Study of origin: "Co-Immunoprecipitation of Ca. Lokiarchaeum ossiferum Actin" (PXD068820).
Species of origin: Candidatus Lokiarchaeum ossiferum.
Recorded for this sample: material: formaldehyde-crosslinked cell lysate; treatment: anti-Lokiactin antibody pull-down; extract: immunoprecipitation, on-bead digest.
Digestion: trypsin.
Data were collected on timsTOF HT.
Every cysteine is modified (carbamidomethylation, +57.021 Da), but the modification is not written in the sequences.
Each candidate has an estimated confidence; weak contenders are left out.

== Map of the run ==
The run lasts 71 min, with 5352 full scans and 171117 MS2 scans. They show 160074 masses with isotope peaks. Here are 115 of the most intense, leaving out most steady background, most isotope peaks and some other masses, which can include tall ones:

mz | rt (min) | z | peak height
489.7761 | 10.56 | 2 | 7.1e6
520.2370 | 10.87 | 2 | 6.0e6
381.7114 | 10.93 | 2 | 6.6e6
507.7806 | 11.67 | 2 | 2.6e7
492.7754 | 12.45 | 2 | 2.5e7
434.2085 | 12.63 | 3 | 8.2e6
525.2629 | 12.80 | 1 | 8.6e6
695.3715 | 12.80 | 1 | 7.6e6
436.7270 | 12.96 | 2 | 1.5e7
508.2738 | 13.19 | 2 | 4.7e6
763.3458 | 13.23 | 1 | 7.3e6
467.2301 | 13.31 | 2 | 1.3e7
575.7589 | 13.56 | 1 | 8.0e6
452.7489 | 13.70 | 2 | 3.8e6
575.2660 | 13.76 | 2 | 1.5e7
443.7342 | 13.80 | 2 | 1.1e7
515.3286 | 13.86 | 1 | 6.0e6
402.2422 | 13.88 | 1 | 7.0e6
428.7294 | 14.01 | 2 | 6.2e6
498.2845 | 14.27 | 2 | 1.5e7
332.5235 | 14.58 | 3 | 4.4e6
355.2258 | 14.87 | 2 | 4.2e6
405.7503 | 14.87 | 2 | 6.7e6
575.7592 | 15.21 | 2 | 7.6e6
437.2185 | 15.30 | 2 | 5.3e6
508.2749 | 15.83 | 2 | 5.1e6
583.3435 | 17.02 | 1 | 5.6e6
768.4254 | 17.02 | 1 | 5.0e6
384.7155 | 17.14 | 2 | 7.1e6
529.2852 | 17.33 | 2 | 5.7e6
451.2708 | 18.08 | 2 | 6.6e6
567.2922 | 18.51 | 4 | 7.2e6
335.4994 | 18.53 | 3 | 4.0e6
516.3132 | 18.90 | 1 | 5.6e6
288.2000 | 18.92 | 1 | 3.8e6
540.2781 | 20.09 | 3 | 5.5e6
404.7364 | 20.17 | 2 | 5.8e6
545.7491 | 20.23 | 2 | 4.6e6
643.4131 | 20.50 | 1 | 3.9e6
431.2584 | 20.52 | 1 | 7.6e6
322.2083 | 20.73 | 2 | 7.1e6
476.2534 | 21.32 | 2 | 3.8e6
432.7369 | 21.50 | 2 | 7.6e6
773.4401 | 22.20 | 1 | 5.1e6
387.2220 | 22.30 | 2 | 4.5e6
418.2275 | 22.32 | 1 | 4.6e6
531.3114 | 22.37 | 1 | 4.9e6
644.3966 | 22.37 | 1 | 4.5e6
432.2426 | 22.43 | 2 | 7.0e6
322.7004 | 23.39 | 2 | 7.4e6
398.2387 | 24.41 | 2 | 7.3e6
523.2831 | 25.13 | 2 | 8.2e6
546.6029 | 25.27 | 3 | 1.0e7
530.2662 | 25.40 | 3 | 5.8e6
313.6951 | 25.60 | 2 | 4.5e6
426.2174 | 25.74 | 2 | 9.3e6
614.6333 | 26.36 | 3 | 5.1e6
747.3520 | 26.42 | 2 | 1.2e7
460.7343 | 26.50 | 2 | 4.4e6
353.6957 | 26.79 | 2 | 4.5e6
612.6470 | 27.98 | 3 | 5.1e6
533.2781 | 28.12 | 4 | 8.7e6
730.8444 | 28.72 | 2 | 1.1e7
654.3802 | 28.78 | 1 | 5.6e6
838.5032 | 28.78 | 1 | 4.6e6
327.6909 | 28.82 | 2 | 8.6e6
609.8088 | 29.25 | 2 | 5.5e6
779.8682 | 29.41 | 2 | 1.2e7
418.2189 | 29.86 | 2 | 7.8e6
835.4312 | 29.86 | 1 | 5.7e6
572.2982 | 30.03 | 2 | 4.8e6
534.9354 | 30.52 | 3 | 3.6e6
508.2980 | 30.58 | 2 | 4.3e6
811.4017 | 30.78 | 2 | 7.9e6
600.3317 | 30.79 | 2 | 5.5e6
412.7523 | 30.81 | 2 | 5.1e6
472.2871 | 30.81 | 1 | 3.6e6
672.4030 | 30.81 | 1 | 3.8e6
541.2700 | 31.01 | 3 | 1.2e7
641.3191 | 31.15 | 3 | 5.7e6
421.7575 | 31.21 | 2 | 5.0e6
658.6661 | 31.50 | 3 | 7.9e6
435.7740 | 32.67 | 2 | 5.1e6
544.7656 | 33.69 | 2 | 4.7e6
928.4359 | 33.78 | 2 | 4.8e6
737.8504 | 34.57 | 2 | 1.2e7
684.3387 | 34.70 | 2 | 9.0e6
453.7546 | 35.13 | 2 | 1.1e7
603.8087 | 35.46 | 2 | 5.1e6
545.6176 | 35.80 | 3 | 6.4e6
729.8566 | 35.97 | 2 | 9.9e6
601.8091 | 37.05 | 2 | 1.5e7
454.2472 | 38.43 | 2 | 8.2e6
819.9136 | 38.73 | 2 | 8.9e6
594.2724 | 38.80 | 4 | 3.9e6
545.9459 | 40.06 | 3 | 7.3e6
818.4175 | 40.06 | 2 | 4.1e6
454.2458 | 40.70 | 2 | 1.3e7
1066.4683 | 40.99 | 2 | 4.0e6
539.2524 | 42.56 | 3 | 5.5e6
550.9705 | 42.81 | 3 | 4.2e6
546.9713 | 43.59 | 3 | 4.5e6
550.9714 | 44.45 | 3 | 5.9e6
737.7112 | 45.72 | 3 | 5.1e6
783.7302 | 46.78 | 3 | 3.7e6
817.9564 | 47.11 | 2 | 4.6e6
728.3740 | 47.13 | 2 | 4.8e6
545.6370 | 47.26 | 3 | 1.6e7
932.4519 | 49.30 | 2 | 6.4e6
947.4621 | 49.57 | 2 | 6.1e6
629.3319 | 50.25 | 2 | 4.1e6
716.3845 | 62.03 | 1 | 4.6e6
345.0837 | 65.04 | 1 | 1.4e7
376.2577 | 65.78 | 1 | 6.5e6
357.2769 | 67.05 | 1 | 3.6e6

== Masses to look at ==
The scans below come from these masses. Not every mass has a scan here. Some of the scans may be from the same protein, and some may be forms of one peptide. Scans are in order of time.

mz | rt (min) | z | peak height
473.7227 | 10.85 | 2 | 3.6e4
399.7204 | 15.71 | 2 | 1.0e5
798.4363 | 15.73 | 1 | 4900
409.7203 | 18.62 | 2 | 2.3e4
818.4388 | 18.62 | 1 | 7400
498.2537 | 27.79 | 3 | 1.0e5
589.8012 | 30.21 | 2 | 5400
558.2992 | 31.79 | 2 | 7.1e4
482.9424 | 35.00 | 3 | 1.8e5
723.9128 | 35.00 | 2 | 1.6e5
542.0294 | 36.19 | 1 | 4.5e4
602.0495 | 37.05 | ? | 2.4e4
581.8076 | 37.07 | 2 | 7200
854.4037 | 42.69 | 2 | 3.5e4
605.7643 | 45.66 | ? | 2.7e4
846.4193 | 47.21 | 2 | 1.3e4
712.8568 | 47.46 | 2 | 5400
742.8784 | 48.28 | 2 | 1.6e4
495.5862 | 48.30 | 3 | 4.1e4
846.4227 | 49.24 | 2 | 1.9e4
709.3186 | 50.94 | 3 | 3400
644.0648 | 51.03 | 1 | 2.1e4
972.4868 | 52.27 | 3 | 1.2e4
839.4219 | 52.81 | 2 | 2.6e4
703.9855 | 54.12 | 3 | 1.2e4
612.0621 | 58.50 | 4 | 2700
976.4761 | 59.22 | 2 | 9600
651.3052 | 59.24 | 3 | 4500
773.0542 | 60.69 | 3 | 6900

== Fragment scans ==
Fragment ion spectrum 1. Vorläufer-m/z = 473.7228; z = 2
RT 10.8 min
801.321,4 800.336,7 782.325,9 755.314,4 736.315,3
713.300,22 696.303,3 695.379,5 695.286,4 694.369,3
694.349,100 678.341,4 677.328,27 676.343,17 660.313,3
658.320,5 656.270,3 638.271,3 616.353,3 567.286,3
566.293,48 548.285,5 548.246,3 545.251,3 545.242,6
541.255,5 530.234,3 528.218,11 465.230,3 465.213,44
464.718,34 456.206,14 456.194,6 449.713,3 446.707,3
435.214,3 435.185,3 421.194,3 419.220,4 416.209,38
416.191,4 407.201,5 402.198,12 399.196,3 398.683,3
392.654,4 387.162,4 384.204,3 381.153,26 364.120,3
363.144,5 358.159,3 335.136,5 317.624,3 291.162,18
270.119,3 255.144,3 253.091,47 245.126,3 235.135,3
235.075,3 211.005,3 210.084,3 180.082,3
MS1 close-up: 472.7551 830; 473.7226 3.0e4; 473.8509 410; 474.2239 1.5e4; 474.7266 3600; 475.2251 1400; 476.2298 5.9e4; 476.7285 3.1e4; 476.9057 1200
Ions assigned:
| m/z | ion |
|---|---|
| 291.162 | y3 |
| 419.220 | y4 |
| 566.293 | y5 |
| 694.349 | y6 |
| 416.209 | y7++ |
| 253.091 | b2 |
| 381.153 | b3 |
| 528.218 | b4 |
| 656.270 | b5 |
| 713.300 | b6 |
| 800.336 | b7 |
| 402.198 | y4-NH3 |
| 548.285 | y5-H2O |
| 676.343 | y6-H2O |
| 677.328 | y6-NH3 |
| 407.201 | y7-H2O++ |
| 363.144 | b3-H2O |
| 364.120 | b3-NH3 |
| 638.271 | b5-H2O |
| 695.286 | b6-H2O |
| 782.325 | b7-H2O |
| 464.718 | prec-H2O++ |
| 465.213 | prec-NH3++ |
Candidates:
- DHQFQGSK 99%
Source protein: NAD(P)H-quinone oxidoreductase subunit I, chloroplastic (NEF87_001209, A0ABY6HR14)

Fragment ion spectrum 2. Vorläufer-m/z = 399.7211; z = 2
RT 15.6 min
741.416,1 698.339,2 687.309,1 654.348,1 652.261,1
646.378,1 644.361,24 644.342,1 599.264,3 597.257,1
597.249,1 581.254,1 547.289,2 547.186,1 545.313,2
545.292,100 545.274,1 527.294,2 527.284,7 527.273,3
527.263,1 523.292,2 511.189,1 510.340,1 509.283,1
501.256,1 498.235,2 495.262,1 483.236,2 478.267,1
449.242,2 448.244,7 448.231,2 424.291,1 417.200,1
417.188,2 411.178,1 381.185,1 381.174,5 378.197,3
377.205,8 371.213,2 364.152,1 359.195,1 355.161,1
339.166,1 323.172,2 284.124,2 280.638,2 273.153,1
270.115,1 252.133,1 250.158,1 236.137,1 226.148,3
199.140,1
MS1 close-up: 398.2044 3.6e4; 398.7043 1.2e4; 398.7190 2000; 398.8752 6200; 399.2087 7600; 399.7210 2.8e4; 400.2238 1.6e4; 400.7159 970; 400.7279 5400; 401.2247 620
Ions assigned:
| m/z | ion |
|---|---|
| 377.205 | y3 |
| 448.244 | y4 |
| 545.292 | y5 |
| 273.153 | y5++ |
| 644.361 | y6 |
| 741.416 | y7 |
| 371.213 | y7++ |
| 523.292 | b6 |
| 359.195 | y3-H2O |
| 527.284 | y5-H2O |
| 236.137 | b3-H2O |
Candidates:
- GPVPATEK 99%
Source protein: 3-ketoacyl-CoA thiolase (NEF87_001314, A0ABY6HRC0)

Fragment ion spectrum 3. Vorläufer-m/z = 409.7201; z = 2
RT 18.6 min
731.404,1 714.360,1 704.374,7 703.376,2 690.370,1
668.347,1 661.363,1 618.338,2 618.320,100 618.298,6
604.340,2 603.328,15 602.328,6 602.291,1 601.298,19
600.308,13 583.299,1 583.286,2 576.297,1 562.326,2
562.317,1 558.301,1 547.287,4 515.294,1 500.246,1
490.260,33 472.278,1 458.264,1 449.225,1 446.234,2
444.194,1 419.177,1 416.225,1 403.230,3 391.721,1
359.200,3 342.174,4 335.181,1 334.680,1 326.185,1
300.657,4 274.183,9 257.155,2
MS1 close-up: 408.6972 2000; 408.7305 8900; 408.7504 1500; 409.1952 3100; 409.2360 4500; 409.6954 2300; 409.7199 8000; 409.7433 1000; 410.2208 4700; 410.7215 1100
Ions assigned:
| m/z | ion |
|---|---|
| 274.183 | y2 |
| 403.230 | y3 |
| 490.260 | y4 |
| 618.320 | y5 |
| 731.404 | y6 |
| 600.308 | y5-H2O |
| 601.298 | y5-NH3 |
| 300.657 | y5-H2O++ |
Candidates:
- SIQSEVR 99%
Source protein: NAD(P)H-quinone oxidoreductase subunit I, chloroplastic (NEF87_001209, A0ABY6HR14)

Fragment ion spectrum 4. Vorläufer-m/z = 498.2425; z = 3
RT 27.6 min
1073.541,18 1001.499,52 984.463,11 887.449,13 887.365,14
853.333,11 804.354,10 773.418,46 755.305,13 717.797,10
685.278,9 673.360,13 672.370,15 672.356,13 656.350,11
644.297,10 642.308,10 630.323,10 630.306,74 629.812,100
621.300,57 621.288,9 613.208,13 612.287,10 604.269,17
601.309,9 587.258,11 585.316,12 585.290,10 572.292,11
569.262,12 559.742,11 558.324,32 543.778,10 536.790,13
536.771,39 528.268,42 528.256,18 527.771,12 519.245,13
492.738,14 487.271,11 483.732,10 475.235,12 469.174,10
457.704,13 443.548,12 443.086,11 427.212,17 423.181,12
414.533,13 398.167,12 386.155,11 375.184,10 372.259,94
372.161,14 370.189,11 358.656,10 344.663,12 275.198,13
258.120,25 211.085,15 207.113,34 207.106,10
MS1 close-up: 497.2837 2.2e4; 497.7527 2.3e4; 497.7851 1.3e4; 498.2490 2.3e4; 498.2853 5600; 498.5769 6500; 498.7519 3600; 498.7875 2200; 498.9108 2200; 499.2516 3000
Ions assigned:
| m/z | ion |
|---|---|
| 372.259 | y3 |
| 558.324 | y5 |
| 672.370 | y6 |
| 773.418 | y7 |
| 887.449 | y8 |
| 1001.499 | y9 |
| 536.771 | y10++ |
| 629.812 | y11++ |
| 984.463 | y9-NH3 |
| 492.738 | y9-NH3++ |
| 527.771 | y10-H2O++ |
| 528.256 | y10-NH3++ |
| 621.300 | y11-NH3++ |
| 207.113 | a2 |
| 398.167 | internal NADP |
Candidates:
- SFWANNTNADPKK 99%
Source protein: NAD(P)H-quinone oxidoreductase subunit I, chloroplastic (NEF87_001209, A0ABY6HR14)

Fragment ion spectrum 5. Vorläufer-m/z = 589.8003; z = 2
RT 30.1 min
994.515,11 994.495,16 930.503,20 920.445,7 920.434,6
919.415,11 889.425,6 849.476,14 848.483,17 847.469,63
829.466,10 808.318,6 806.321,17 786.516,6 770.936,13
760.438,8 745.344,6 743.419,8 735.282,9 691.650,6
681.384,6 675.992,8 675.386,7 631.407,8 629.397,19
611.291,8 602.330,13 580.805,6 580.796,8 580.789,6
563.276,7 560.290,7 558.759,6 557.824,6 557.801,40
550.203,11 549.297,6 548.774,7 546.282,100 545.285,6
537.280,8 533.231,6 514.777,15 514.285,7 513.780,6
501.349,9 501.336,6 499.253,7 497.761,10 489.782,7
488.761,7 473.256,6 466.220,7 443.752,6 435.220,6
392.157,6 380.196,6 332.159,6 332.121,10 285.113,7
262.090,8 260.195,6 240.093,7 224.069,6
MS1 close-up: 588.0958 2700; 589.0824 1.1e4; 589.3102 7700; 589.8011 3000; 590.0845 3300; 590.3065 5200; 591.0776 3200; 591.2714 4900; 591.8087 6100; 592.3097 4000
Ions assigned:
| m/z | ion |
|---|---|
| 260.195 | y2 |
| 501.336 | y5 |
| 629.397 | y6 |
| 760.438 | y7 |
| 847.469 | y8 |
| 994.515 | y9 |
| 497.761 | y9++ |
| 546.282 | y10++ |
| 550.203 | b5 |
| 735.282 | b7 |
| 806.321 | b8 |
| 919.415 | b9 |
| 743.419 | y7-NH3 |
| 829.466 | y8-H2O |
| 930.503 | y9-CH4SO |
| 488.761 | y9-H2O++ |
| 514.285 | y10-CH4SO++ |
| 537.280 | y10-H2O++ |
| 557.801 | prec-CH4SO++ |
| 580.796 | prec-H2O++ |
Candidates:
- SPM[Oxidation]SMQGAIIK 99%
Source protein: NAD(P)H-quinone oxidoreductase subunit I, chloroplastic (NEF87_001209, A0ABY6HR14)

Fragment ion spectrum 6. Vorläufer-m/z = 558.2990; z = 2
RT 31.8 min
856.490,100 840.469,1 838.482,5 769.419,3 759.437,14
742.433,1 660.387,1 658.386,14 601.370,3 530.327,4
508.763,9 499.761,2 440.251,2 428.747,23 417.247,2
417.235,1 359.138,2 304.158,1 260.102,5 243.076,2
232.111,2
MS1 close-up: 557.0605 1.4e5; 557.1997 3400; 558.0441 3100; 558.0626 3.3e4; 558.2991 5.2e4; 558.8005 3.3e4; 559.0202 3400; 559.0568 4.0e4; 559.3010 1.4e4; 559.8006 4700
Ions assigned:
| m/z | ion |
|---|---|
| 304.158 | y2 |
| 417.247 | y3 |
| 530.327 | y4 |
| 601.370 | y5 |
| 658.386 | y6 |
| 759.437 | y7 |
| 856.490 | y8 |
| 428.747 | y8++ |
| 508.763 | y9++ |
| 260.102 | b2 |
| 838.482 | y8-H2O |
| 499.761 | y9-H2O++ |
| 232.111 | a2 |
| 359.138 | internal CPT |
| 440.251 | internal PTGAL |
Candidates:
- VCPTGALIER 99%
Source protein: NAD(P)H-quinone oxidoreductase subunit I, chloroplastic (NEF87_001209, A0ABY6HR14)

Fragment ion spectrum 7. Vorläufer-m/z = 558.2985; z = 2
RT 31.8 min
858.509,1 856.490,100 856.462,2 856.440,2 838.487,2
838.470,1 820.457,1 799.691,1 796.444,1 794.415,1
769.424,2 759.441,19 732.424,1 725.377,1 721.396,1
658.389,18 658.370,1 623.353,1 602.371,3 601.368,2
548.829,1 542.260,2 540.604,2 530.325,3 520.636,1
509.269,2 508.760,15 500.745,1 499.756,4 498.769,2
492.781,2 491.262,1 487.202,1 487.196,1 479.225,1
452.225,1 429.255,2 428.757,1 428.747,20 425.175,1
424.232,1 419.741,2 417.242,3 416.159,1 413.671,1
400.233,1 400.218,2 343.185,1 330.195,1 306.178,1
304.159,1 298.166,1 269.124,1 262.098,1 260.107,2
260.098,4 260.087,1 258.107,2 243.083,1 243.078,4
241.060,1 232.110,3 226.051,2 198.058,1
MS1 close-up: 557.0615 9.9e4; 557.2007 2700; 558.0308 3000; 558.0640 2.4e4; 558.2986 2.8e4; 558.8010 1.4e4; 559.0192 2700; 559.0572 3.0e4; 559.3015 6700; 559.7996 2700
The same precursor as scan 6 and at about the same time. Recurring here: scan 6's y3, y4, y5, y6, y7, y8, y8++ and y9++.
Ions assigned:
| m/z | ion |
|---|---|
| 304.159 | y2 |
| 417.242 | y3 |
| 530.325 | y4 |
| 601.368 | y5 |
| 658.389 | y6 |
| 759.441 | y7 |
| 856.490 | y8 |
| 428.747 | y8++ |
| 508.760 | y9++ |
| 260.107 | b2 |
| 400.218 | y3-NH3 |
| 838.470 | y8-H2O |
| 419.741 | y8-H2O++ |
| 499.756 | y9-H2O++ |
| 794.415 | b8-H2O |
| 232.110 | a2 |
| 416.159 | internal CPTG |
Candidates:
- VCPTGALIER 99%
Source protein: NAD(P)H-quinone oxidoreductase subunit I, chloroplastic (NEF87_001209, A0ABY6HR14)

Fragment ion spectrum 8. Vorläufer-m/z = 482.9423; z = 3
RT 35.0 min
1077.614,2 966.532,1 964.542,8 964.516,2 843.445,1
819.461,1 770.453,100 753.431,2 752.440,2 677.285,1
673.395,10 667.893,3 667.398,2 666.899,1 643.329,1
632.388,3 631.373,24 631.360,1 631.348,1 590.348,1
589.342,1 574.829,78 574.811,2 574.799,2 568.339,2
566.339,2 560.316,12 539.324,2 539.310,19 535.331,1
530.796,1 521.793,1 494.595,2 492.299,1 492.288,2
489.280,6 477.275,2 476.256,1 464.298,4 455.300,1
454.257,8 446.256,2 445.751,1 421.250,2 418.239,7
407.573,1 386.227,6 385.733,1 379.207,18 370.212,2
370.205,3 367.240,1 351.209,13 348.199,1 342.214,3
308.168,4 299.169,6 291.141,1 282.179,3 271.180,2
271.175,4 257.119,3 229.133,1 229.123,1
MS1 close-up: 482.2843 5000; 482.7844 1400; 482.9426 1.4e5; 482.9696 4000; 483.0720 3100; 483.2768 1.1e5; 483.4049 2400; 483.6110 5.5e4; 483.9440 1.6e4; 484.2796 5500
Ions assigned:
| m/z | ion |
|---|---|
| 418.239 | y4 |
| 489.280 | y5 |
| 560.316 | y6 |
| 673.395 | y7 |
| 770.453 | y8 |
| 385.733 | y8++ |
| 454.257 | y9++ |
| 964.542 | y10 |
| 1077.614 | y11 |
| 539.310 | y11++ |
| 574.829 | y12++ |
| 631.373 | y13++ |
| 421.250 | y13+++ |
| 666.899 | y14++ |
| 299.169 | b4 |
| 370.205 | b5 |
| 752.440 | y8-H2O |
| 753.431 | y8-NH3 |
| 445.751 | y9-NH3++ |
| 530.796 | y11-NH3++ |
| 271.175 | a4 |
| 342.214 | a5 |
| 477.275 | prec-NH3+++ |
| 282.179 | internal PLA |
| 379.207 | internal AIGH |
| 667.398 | y14++ isotope |
Candidates:
- GGAIAIGHPLAASGVR 99%
Source protein: 3-ketoacyl-CoA thiolase (NEF87_001314, A0ABY6HRC0)

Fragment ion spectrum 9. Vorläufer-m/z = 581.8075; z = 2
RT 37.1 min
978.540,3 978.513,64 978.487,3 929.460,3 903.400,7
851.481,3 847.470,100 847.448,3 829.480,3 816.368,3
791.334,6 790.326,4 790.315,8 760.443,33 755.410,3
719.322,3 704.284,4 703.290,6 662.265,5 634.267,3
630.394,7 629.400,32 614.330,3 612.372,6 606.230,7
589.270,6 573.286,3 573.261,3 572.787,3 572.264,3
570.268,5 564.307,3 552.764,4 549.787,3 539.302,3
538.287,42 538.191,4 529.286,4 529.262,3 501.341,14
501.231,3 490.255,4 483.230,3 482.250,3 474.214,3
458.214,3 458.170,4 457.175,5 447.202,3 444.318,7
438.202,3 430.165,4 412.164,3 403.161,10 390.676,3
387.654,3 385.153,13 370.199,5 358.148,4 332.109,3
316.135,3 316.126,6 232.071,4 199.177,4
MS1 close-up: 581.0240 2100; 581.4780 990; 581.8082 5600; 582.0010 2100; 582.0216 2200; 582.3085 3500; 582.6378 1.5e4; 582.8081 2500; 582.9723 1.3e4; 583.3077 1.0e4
Relative to scan 5, this peptide measures about 15.99 Da lighter. Shared peaks include that scan's y5, y6, y7 and y8. Moved by the same mass, divided by the ion's charge: that scan's b8 to 790.326, y9 to 978.513, y10++ to 538.287.
Ions assigned:
| m/z | ion |
|---|---|
| 444.318 | y4 |
| 501.341 | y5 |
| 629.400 | y6 |
| 760.443 | y7 |
| 847.470 | y8 |
| 978.513 | y9 |
| 538.287 | y10++ |
| 316.135 | b3 |
| 403.161 | b4 |
| 662.265 | b6 |
| 790.326 | b8 |
| 903.400 | b9 |
| 612.372 | y6-NH3 |
| 529.286 | y10-H2O++ |
| 385.153 | b4-H2O |
| 634.267 | a6 |
| 572.787 | prec-H2O++ |
| 573.286 | prec-NH3++ |
Candidates:
- SPMSMQGAIIK 99%
Source protein: NAD(P)H-quinone oxidoreductase subunit I, chloroplastic (NEF87_001209, A0ABY6HR14)

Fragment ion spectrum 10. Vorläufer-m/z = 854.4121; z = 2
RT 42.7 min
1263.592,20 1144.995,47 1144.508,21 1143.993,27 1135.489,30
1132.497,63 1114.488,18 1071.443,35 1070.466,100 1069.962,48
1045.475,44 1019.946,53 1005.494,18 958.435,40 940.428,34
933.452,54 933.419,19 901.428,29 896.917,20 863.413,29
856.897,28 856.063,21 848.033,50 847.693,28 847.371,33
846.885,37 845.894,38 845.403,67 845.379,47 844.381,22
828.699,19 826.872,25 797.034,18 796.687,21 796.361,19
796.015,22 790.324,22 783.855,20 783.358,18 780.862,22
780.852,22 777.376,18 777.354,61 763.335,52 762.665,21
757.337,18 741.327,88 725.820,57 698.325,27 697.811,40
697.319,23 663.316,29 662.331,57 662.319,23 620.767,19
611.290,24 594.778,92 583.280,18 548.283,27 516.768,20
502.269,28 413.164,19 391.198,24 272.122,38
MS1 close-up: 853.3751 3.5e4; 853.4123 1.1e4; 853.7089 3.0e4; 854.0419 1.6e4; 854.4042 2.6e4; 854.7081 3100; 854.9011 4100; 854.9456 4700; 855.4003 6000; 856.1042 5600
Ions assigned:
| m/z | ion |
|---|---|
| 662.331 | y6 |
| 777.354 | y7 |
| 933.452 | y9 |
| 697.811 | y13++ |
| 741.327 | y14++ |
| 502.269 | b5 |
| 594.778 | y11-H2O++ |
| 845.403 | prec-H2O++ |
| 845.894 | prec-NH3++ |
| 272.122 | internal GVD |
Candidates:
- IISMGW[Oxidation]AGVDPSVM[Oxidation]GR 25%
- IISM[Oxidation]GWAGVDPSVM[Oxidation]GR 10%
The fragments leave the site open.
Source protein: 3-ketoacyl-CoA thiolase (NEF87_001314, A0ABY6HRC0), if the peptide is right

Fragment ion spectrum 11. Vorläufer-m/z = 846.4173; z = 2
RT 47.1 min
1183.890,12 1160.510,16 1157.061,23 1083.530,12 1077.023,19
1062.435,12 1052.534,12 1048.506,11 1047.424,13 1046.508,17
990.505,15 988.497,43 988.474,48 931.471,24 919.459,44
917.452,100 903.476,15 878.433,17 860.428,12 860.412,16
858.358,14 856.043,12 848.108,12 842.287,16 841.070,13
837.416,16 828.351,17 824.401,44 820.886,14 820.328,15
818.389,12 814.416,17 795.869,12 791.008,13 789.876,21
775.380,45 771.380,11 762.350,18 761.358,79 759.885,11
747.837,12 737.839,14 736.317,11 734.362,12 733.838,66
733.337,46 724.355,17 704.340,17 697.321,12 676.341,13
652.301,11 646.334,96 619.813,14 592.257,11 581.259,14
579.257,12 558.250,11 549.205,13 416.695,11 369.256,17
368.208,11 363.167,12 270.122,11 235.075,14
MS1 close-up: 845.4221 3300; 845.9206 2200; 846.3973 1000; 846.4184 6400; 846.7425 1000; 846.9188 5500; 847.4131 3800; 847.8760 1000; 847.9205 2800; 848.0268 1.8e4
Ions assigned:
| m/z | ion |
|---|---|
| 646.334 | y6 |
| 761.358 | y7 |
| 860.428 | y8 |
| 917.452 | y9 |
| 988.497 | y10 |
| 733.337 | y14++ |
| 789.876 | y15++ |
| 704.340 | b6 |
| 775.380 | b7 |
| 931.471 | b9 |
| 1046.508 | b10 |
| 903.476 | a9 |
| 814.416 | prec-CH4SO++ |
| 837.416 | prec-H2O++ |
| 733.838 | y14++ isotope |
Candidates:
- IISM[Oxidation]GWAGVDPSVMGR 90%
Source protein: 3-ketoacyl-CoA thiolase (NEF87_001314, A0ABY6HRC0)

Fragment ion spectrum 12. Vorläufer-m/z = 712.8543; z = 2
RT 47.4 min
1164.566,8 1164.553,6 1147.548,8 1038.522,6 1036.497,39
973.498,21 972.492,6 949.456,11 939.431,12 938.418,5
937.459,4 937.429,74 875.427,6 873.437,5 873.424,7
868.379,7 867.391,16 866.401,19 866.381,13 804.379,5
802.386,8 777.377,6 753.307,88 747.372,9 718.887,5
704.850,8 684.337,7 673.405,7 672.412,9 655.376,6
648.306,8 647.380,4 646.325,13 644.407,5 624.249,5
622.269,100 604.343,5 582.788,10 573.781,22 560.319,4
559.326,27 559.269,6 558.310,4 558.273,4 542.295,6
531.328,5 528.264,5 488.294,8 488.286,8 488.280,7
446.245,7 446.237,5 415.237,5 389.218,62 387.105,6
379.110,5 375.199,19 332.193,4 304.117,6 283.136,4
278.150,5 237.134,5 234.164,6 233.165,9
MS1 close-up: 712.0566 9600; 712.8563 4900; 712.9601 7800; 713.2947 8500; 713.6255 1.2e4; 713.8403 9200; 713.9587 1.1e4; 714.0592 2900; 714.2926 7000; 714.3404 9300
Ions assigned:
| m/z | ion |
|---|---|
| 622.269 | y5 |
| 753.307 | y6 |
| 866.401 | y7 |
| 937.429 | y8 |
| 1036.497 | y9 |
| 1164.553 | y10 |
| 582.788 | y10++ |
| 389.218 | b3 |
| 488.286 | b4 |
| 559.326 | b5 |
| 672.412 | b6 |
| 558.273 | y5-CH4SO |
| 873.437 | y8-CH4SO |
| 1147.548 | y10-NH3 |
| 542.295 | b5-NH3 |
| 655.376 | b6-NH3 |
| 233.165 | a2 |
| 531.328 | a5 |
| 379.110 | internal CM[Oxidation]A |
| 415.237 | internal VAIM |
| 446.237 | internal FQVA |
Candidates:
- IFQVAIMPCM[Oxidation]AK 99%
Source protein: NAD(P)H-quinone oxidoreductase subunit I, chloroplastic (NEF87_001209, A0ABY6HR14)

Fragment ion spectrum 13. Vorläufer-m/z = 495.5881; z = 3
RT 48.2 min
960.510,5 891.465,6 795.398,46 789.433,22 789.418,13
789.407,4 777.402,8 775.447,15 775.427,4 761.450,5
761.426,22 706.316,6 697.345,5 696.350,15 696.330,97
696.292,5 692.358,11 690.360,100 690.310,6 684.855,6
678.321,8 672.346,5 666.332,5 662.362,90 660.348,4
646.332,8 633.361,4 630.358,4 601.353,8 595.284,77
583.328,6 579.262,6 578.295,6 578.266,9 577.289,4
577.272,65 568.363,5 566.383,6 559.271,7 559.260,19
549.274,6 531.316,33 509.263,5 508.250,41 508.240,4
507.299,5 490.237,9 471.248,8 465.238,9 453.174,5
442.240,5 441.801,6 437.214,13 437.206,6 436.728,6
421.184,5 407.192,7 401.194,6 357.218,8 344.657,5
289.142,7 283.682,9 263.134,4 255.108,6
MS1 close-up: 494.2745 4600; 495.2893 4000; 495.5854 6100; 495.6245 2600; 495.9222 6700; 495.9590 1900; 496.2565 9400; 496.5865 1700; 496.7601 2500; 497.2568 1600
Ions assigned:
| m/z | ion |
|---|---|
| 437.214 | y3 |
| 508.250 | y4 |
| 595.284 | y5 |
| 696.330 | y6 |
| 795.398 | y7 |
| 490.237 | b4 |
| 577.272 | b5 |
| 289.142 | b5++ |
| 690.360 | b6 |
| 789.418 | b7 |
| 578.266 | y5-NH3 |
| 678.321 | y6-H2O |
| 891.465 | y8-NH3 |
| 559.260 | b5-H2O |
| 672.346 | b6-H2O |
| 436.728 | b8-H2O++ |
| 549.274 | a5 |
| 662.362 | a6 |
| 761.426 | a7 |
| 407.192 | internal TSAF |
Candidates:
- RGFESIVTSAFDR 99%
Source protein: NAD(P)H-quinone oxidoreductase subunit I, chloroplastic (NEF87_001209, A0ABY6HR14)

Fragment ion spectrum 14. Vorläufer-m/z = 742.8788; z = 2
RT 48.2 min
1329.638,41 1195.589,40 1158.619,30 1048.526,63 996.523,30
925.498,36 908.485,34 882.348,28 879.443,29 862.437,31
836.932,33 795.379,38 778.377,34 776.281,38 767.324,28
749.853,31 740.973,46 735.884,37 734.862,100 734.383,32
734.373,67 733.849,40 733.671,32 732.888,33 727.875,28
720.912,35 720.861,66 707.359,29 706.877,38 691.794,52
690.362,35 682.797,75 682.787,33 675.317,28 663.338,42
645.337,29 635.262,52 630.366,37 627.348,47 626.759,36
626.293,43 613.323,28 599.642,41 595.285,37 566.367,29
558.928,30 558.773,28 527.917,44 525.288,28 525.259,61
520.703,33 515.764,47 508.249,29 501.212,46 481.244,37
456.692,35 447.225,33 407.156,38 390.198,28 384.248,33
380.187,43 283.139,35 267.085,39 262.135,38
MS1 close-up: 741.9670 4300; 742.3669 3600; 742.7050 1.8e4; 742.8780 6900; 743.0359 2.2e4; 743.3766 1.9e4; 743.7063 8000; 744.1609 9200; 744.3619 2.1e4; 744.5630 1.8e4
Same neutral mass as scan 13, in a different charge state and at about the same time. The peaks in common include that scan's b6, y4 and y5.
Ions assigned:
| m/z | ion |
|---|---|
| 508.249 | y4 |
| 595.285 | y5 |
| 908.485 | y8 |
| 690.362 | b6 |
| 1048.526 | b10 |
| 1195.589 | b11 |
| 778.377 | y7-NH3 |
| 515.764 | b10-H2O++ |
| 734.373 | prec-NH3++ |
Candidates:
- RGFESIVTSAFDR 99%
Source protein: NAD(P)H-quinone oxidoreductase subunit I, chloroplastic (NEF87_001209, A0ABY6HR14)

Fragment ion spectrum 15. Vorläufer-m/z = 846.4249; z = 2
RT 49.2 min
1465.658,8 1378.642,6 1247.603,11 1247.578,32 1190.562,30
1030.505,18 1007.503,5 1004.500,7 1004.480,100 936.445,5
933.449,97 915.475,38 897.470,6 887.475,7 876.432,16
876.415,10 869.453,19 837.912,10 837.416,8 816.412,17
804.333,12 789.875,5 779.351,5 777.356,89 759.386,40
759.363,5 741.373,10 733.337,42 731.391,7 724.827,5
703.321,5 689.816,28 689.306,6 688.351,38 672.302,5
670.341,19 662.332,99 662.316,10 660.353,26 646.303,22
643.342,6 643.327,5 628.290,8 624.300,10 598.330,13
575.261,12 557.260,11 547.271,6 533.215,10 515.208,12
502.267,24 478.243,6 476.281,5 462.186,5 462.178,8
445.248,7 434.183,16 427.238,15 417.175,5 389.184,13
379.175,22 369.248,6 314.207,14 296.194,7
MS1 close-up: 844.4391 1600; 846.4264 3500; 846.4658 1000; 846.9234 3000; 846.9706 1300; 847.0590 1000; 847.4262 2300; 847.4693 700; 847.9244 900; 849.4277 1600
Ions assigned:
| m/z | ion |
|---|---|
| 379.175 | y3 |
| 478.243 | y4 |
| 662.332 | y6 |
| 777.356 | y7 |
| 876.432 | y8 |
| 933.449 | y9 |
| 1004.480 | y10 |
| 1190.562 | y11 |
| 1247.578 | y12 |
| 624.300 | y12++ |
| 1378.642 | y13 |
| 689.816 | y13++ |
| 1465.658 | y14 |
| 733.337 | y14++ |
| 789.875 | y15++ |
| 314.207 | b3 |
| 445.248 | b4 |
| 502.267 | b5 |
| 688.351 | b6 |
| 759.386 | b7 |
| 816.412 | b8 |
| 915.475 | b9 |
| 1030.505 | b10 |
| 547.271 | y5-H2O |
| 598.330 | y6-CH4SO |
| 869.453 | y9-CH4SO |
| 724.827 | y14-NH3++ |
| 296.194 | b3-H2O |
| 427.238 | b4-H2O |
| 670.341 | b6-H2O |
| 741.373 | b7-H2O |
| 897.470 | b9-H2O |
| 660.353 | a6 |
| 731.391 | a7 |
| 837.416 | prec-H2O++ |
| 837.912 | prec-NH3++ |
| 389.184 | internal ISMG |
| 462.178 | internal SMGW |
Candidates:
- IISMGWAGVDPSVM[Oxidation]GR 90%
Source protein: 3-ketoacyl-CoA thiolase (NEF87_001314, A0ABY6HRC0)

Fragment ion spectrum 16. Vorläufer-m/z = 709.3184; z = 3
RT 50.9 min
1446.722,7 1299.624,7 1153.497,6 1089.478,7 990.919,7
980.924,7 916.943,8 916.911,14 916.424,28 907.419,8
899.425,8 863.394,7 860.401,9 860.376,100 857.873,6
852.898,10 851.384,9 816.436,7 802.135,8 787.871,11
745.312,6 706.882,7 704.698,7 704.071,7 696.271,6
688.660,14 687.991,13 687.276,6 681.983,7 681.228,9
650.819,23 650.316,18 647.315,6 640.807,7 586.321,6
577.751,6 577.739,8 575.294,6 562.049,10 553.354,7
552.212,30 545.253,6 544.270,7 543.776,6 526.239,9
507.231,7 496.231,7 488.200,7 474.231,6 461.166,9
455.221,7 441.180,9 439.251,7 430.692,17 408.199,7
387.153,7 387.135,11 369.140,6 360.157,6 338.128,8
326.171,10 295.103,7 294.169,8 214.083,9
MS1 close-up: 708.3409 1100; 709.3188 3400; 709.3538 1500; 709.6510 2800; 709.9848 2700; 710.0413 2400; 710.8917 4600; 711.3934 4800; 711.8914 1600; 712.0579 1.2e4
Ions assigned:
| m/z | ion |
|---|---|
| 860.376 | y7 |
| 430.692 | y7++ |
| 543.776 | y9++ |
| 787.871 | y13++ |
| 916.424 | y15++ |
| 552.212 | b4 |
| 1153.497 | b9 |
| 745.312 | y6-H2O |
| 640.807 | y11-H2O++ |
| 907.419 | y15-H2O++ |
| 360.157 | b3-CH4SO |
| 1299.624 | b11-CH4SO |
| 687.991 | prec-CH4SO+++ |
| 326.171 | internal PDL |
| 369.140 | internal EQE-H2O |
| 387.153 | internal EQE |
Candidates:
- FM[Oxidation]EQEFPDLIPHMSTCK 90%
Source protein: NAD(P)H-quinone oxidoreductase subunit I, chloroplastic (NEF87_001209, A0ABY6HR14)

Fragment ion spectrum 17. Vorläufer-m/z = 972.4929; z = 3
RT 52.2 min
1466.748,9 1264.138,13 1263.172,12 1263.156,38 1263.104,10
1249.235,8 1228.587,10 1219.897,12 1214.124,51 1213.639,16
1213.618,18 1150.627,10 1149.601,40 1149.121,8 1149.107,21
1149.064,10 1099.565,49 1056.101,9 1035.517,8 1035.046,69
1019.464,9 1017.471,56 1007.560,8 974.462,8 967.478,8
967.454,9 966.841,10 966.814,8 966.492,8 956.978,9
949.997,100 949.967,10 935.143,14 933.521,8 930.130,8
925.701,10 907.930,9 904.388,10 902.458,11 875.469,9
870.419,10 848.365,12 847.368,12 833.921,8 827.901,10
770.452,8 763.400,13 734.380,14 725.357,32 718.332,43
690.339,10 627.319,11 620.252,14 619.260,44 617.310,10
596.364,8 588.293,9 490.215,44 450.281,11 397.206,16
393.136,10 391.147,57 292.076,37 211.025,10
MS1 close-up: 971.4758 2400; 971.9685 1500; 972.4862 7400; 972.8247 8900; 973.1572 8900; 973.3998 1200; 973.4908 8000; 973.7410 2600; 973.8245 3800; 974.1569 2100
Ions assigned:
| m/z | ion |
|---|---|
| 763.400 | y7 |
| 933.521 | y9 |
| 725.357 | y14++ |
| 949.997 | y18++ |
| 1035.046 | y20++ |
| 1099.565 | y21++ |
| 1149.107 | y22++ |
| 1213.618 | y23++ |
| 1263.156 | y24++ |
| 875.469 | y25+++ |
| 292.076 | b2 |
| 391.147 | b3 |
| 490.215 | b4 |
| 619.260 | b5 |
| 718.332 | b6 |
| 847.368 | b7 |
| 904.388 | b8 |
| 1017.471 | b9 |
| 1466.748 | b13 |
| 1263.104 | b24-H2O++ |
| 966.492 | prec-H2O+++ |
| 966.814 | prec-NH3+++ |
| 397.206 | internal EGIP |
| 450.281 | internal PRPV |
| 848.365 | b7 isotope |
| 1149.601 | y22++ isotope |
Candidates:
- MCVVEVEGIPRPVPACSTAVSDGMIIK 90%
Source protein: NAD(P)H-quinone oxidoreductase subunit I, chloroplastic (NEF87_001209, A0ABY6HR14)

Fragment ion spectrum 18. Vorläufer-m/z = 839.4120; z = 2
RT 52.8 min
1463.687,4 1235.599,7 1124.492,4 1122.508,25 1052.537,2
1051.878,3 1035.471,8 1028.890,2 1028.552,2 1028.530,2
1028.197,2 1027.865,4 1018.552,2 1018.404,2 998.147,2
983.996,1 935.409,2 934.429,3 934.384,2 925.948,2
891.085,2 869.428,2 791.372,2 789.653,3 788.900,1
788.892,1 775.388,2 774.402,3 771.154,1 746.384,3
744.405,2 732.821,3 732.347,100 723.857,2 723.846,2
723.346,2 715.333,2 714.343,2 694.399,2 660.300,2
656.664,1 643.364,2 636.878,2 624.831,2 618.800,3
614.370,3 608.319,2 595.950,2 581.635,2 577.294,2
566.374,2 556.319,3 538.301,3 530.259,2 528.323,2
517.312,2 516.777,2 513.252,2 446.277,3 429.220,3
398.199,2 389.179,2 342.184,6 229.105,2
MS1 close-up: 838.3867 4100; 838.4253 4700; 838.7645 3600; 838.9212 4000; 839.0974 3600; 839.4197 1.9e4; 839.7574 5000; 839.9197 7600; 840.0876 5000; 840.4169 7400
Ions assigned:
| m/z | ion |
|---|---|
| 446.277 | y3 |
| 517.312 | y4 |
| 614.370 | y5 |
| 774.402 | y6 |
| 934.429 | y7 |
| 1035.471 | y8 |
| 1122.508 | y9 |
| 1235.599 | y10 |
| 1463.687 | y12 |
| 732.347 | y12++ |
| 788.892 | y13++ |
| 556.319 | b5 |
| 744.405 | b7 |
| 723.346 | y12-H2O++ |
| 723.846 | y12-NH3++ |
| 538.301 | b5-H2O |
| 528.323 | a5 |
| 342.184 | internal LPM |
| 429.220 | internal PMIS |
Candidates:
- TLPMISTCCPAWIK 99%
Source protein: NAD(P)H-quinone oxidoreductase subunit I, chloroplastic (NEF87_001209, A0ABY6HR14)

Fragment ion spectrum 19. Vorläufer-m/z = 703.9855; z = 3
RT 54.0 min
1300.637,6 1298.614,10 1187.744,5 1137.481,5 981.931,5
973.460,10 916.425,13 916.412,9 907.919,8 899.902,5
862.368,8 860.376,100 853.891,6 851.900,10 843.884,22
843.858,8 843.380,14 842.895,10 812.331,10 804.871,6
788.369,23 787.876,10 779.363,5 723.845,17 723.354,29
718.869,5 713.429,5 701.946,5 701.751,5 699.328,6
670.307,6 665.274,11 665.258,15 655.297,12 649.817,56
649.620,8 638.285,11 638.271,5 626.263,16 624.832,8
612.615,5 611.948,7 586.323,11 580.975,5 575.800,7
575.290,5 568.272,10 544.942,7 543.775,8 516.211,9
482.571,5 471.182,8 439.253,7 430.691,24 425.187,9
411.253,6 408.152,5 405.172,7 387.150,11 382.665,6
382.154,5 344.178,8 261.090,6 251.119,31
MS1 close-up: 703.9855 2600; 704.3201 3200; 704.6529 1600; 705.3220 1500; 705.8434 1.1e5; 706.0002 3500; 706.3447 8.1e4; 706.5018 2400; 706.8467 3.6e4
Compared with scan 16, this peptide measures about 16.00 Da lighter. Recurring here: scan 16's y7, y7++, y9++, y13++ and y15++. Moved by the same mass: scan 16's b9 to 1137.481.
Ions assigned:
| m/z | ion |
|---|---|
| 626.263 | y5 |
| 860.376 | y7 |
| 430.691 | y7++ |
| 973.460 | y8 |
| 543.775 | y9++ |
| 1298.614 | y11 |
| 649.817 | y11++ |
| 723.354 | y12++ |
| 787.876 | y13++ |
| 568.272 | y14+++ |
| 916.425 | y15++ |
| 981.931 | y16++ |
| 408.152 | b3 |
| 665.258 | b5 |
| 812.331 | b6 |
| 1137.481 | b9 |
| 851.900 | b14++ |
| 779.363 | y13-NH3++ |
| 907.919 | y15-NH3++ |
| 842.895 | b14-H2O++ |
| 843.380 | b14-NH3++ |
| 251.119 | a2 |
| 261.090 | internal ME |
| 387.150 | internal EQE |
| 439.253 | internal PDLI |
| 843.884 | b14-NH3++ isotope |
Candidates:
- FMEQEFPDLIPHMSTCK 99%
Source protein: NAD(P)H-quinone oxidoreductase subunit I, chloroplastic (NEF87_001209, A0ABY6HR14)

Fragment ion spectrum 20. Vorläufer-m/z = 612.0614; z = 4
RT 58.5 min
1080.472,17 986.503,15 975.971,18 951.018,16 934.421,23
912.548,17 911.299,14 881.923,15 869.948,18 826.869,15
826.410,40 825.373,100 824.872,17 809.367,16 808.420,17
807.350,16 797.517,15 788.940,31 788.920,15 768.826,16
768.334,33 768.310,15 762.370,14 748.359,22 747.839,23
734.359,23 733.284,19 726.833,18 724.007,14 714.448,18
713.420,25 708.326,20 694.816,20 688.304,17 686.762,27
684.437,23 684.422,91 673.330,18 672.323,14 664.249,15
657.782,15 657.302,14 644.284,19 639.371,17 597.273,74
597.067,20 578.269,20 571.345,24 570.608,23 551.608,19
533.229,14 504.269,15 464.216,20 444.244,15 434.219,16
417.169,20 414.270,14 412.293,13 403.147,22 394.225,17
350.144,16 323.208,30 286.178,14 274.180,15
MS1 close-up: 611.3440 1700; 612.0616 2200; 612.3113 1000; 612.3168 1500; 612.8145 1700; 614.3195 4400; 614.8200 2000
Ions assigned:
| m/z | ion |
|---|---|
| 434.219 | y3 |
| 597.273 | y4 |
| 768.334 | y12++ |
| 824.872 | y13++ |
| 571.345 | b5 |
| 286.178 | b5++ |
| 684.422 | b6 |
| 797.517 | b7 |
Candidates:
- KTIVELLIANHPMDCLYCVR 90%
Source protein: NAD(P)H-quinone oxidoreductase subunit I, chloroplastic (NEF87_001209, A0ABY6HR14)

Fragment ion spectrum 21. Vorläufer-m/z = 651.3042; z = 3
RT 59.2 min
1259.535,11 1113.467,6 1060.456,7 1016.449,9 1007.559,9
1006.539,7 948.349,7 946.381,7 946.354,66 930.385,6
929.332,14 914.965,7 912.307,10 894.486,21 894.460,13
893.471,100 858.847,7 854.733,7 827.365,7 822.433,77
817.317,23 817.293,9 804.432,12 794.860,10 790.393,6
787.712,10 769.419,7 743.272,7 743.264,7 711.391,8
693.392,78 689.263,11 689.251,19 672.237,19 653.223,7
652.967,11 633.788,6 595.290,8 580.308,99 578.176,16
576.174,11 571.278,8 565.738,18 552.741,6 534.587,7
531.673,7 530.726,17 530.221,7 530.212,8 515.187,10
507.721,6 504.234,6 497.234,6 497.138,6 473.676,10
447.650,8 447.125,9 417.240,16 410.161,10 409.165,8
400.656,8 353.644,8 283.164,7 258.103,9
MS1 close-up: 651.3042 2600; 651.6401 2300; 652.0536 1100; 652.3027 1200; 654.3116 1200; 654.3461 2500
Ions assigned:
| m/z | ion |
|---|---|
| 417.240 | y3 |
| 580.308 | y4 |
| 693.392 | y5 |
| 822.433 | y6 |
| 893.471 | y7 |
| 1006.539 | y8 |
| 447.125 | b4 |
| 576.174 | b5 |
| 689.251 | b6 |
| 817.317 | b7 |
| 946.354 | b8 |
| 1259.535 | b11 |
| 804.432 | y6-H2O |
| 672.237 | b6-NH3 |
| 929.332 | b8-NH3 |
| 1113.467 | b10-NH3 |
Candidates:
- NGDCELQELAEIYEIR 99%
Source protein: NAD(P)H-quinone oxidoreductase subunit I, chloroplastic (NEF87_001209, A0ABY6HR14)

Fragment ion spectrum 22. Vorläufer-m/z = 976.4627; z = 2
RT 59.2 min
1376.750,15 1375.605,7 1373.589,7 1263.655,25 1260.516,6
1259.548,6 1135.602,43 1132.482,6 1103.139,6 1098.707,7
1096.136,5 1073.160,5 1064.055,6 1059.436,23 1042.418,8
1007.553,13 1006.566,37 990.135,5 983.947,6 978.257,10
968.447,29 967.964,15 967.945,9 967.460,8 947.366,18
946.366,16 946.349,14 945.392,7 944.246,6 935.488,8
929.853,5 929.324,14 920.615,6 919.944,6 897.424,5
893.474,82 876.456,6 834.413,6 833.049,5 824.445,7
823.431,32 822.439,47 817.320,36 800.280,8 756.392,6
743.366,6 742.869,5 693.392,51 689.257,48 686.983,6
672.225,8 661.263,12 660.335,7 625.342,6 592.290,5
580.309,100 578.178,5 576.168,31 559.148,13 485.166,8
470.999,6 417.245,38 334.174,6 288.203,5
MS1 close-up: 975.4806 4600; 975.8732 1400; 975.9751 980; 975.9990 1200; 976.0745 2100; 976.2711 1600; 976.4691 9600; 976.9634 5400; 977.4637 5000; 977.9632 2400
Same neutral mass as scan 21, at another charge and at about the same time. The peaks in common include scan 21's b6, b7, b8, y3, y4, y5, y6 and y7.
Ions assigned:
| m/z | ion |
|---|---|
| 288.203 | y2 |
| 417.245 | y3 |
| 580.309 | y4 |
| 693.392 | y5 |
| 822.439 | y6 |
| 893.474 | y7 |
| 1006.566 | y8 |
| 1135.602 | y9 |
| 1263.655 | y10 |
| 1376.750 | y11 |
| 576.168 | b5 |
| 689.257 | b6 |
| 817.320 | b7 |
| 946.349 | b8 |
| 1059.436 | b9 |
| 876.456 | y7-NH3 |
| 559.148 | b5-NH3 |
| 672.225 | b6-NH3 |
| 800.280 | b7-NH3 |
| 929.324 | b8-NH3 |
| 1042.418 | b9-NH3 |
| 661.263 | a6 |
| 967.460 | prec-H2O++ |
| 967.945 | prec-NH3++ |
| 967.964 | prec-H2O++ isotope |
Candidates:
- NGDCELQELAEIYEIR 99%
Source protein: NAD(P)H-quinone oxidoreductase subunit I, chloroplastic (NEF87_001209, A0ABY6HR14)

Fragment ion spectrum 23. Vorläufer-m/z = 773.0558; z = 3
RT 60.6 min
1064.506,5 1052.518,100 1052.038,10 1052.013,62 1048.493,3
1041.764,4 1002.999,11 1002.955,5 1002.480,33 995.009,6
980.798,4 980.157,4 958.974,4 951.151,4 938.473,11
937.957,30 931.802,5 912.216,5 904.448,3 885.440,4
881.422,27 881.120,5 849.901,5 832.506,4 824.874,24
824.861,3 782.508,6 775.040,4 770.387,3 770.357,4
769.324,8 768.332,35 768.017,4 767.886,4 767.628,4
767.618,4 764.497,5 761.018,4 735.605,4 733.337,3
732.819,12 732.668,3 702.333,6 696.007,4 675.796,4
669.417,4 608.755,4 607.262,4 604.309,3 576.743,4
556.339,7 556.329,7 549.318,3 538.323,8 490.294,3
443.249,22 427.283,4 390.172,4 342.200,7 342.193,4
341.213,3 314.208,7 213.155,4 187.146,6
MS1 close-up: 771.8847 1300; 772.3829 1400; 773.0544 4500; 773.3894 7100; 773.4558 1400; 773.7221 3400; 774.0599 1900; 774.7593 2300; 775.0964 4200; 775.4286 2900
Against scan 20, the neutral mass is about 128.07 Da lighter. Shared peaks include that scan's y12++ and y13++. Shifted by that mass: scan 20's b6 to 556.339 (b5 here).
Ions assigned:
| m/z | ion |
|---|---|
| 607.262 | y9++ |
| 675.796 | y10++ |
| 732.819 | y11++ |
| 768.332 | y12++ |
| 824.874 | y13++ |
| 881.422 | y14++ |
| 937.957 | y15++ |
| 1002.480 | y16++ |
| 1052.013 | y17++ |
| 314.208 | b3 |
| 443.249 | b4 |
| 556.339 | b5 |
| 669.417 | b6 |
| 782.508 | b7 |
| 538.323 | b5-H2O |
| 764.497 | b7-H2O |
| 187.146 | a2 |
| 1052.518 | y17++ isotope |
Candidates:
- TIVELLIANHPMDCLYCVR 99%
Source protein: NAD(P)H-quinone oxidoreductase subunit I, chloroplastic (NEF87_001209, A0ABY6HR14)

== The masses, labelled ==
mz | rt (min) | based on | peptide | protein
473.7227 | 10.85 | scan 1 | DHQFQGSK | NAD(P)H-quinone oxidoreductase subunit I, chloroplastic (A0ABY6HR14)
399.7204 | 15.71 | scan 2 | GPVPATEK | 3-ketoacyl-CoA thiolase (A0ABY6HRC0)
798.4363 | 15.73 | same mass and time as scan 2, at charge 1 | GPVPATEK | 3-ketoacyl-CoA thiolase (A0ABY6HRC0)
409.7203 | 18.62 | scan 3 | SIQSEVR | NAD(P)H-quinone oxidoreductase subunit I, chloroplastic (A0ABY6HR14)
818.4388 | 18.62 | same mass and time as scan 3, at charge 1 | SIQSEVR | NAD(P)H-quinone oxidoreductase subunit I, chloroplastic (A0ABY6HR14)
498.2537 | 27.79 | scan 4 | SFWANNTNADPKK | NAD(P)H-quinone oxidoreductase subunit I, chloroplastic (A0ABY6HR14)
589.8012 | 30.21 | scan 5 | SPM[Oxidation]SMQGAIIK | NAD(P)H-quinone oxidoreductase subunit I, chloroplastic (A0ABY6HR14)
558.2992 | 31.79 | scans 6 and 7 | VCPTGALIER | NAD(P)H-quinone oxidoreductase subunit I, chloroplastic (A0ABY6HR14)
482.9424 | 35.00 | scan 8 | GGAIAIGHPLAASGVR | 3-ketoacyl-CoA thiolase (A0ABY6HRC0)
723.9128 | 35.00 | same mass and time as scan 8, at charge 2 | GGAIAIGHPLAASGVR | 3-ketoacyl-CoA thiolase (A0ABY6HRC0)
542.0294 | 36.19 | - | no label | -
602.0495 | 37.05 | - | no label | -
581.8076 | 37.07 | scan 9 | SPMSMQGAIIK | NAD(P)H-quinone oxidoreductase subunit I, chloroplastic (A0ABY6HR14)
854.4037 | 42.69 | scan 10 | IISMGW[Oxidation]AGVDPSVM[Oxidation]GR (only a guess) | 3-ketoacyl-CoA thiolase (A0ABY6HRC0), if the peptide is right
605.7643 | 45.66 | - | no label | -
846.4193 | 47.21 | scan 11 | IISM[Oxidation]GWAGVDPSVMGR | 3-ketoacyl-CoA thiolase (A0ABY6HRC0)
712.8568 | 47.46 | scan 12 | IFQVAIMPCM[Oxidation]AK | NAD(P)H-quinone oxidoreductase subunit I, chloroplastic (A0ABY6HR14)
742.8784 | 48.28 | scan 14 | RGFESIVTSAFDR | NAD(P)H-quinone oxidoreductase subunit I, chloroplastic (A0ABY6HR14)
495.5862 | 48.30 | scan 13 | RGFESIVTSAFDR | NAD(P)H-quinone oxidoreductase subunit I, chloroplastic (A0ABY6HR14)
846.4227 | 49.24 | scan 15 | IISMGWAGVDPSVM[Oxidation]GR | 3-ketoacyl-CoA thiolase (A0ABY6HRC0)
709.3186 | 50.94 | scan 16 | FM[Oxidation]EQEFPDLIPHMSTCK | NAD(P)H-quinone oxidoreductase subunit I, chloroplastic (A0ABY6HR14)
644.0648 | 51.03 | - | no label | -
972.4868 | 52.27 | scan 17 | MCVVEVEGIPRPVPACSTAVSDGMIIK | NAD(P)H-quinone oxidoreductase subunit I, chloroplastic (A0ABY6HR14)
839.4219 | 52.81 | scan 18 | TLPMISTCCPAWIK | NAD(P)H-quinone oxidoreductase subunit I, chloroplastic (A0ABY6HR14)
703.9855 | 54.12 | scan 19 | FMEQEFPDLIPHMSTCK | NAD(P)H-quinone oxidoreductase subunit I, chloroplastic (A0ABY6HR14)
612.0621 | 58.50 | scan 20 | KTIVELLIANHPMDCLYCVR | NAD(P)H-quinone oxidoreductase subunit I, chloroplastic (A0ABY6HR14)
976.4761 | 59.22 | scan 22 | NGDCELQELAEIYEIR | NAD(P)H-quinone oxidoreductase subunit I, chloroplastic (A0ABY6HR14)
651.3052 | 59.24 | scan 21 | NGDCELQELAEIYEIR | NAD(P)H-quinone oxidoreductase subunit I, chloroplastic (A0ABY6HR14)
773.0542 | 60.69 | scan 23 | TIVELLIANHPMDCLYCVR | NAD(P)H-quinone oxidoreductase subunit I, chloroplastic (A0ABY6HR14)

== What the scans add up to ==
- Scans 1, 3, 4, 5, 6, 7, 9, 12, 13, 14, 16, 17, 18, 19, 20, 21, 22 and 23: 13 peptides of NAD(P)H-quinone oxidoreductase subunit I, chloroplastic (NEF87_001209, A0ABY6HR14). These scans cover residues 49-75, 86-129, 172-184, 200-216 and 293-359 of its 579 residues.
- Scans 2, 8, 11 and 15: 3 peptides of 3-ketoacyl-CoA thiolase (NEF87_001314, A0ABY6HRC0). These scans cover residues 318-341 and 384-399 of its 437 residues. Scan 10 may belong here too.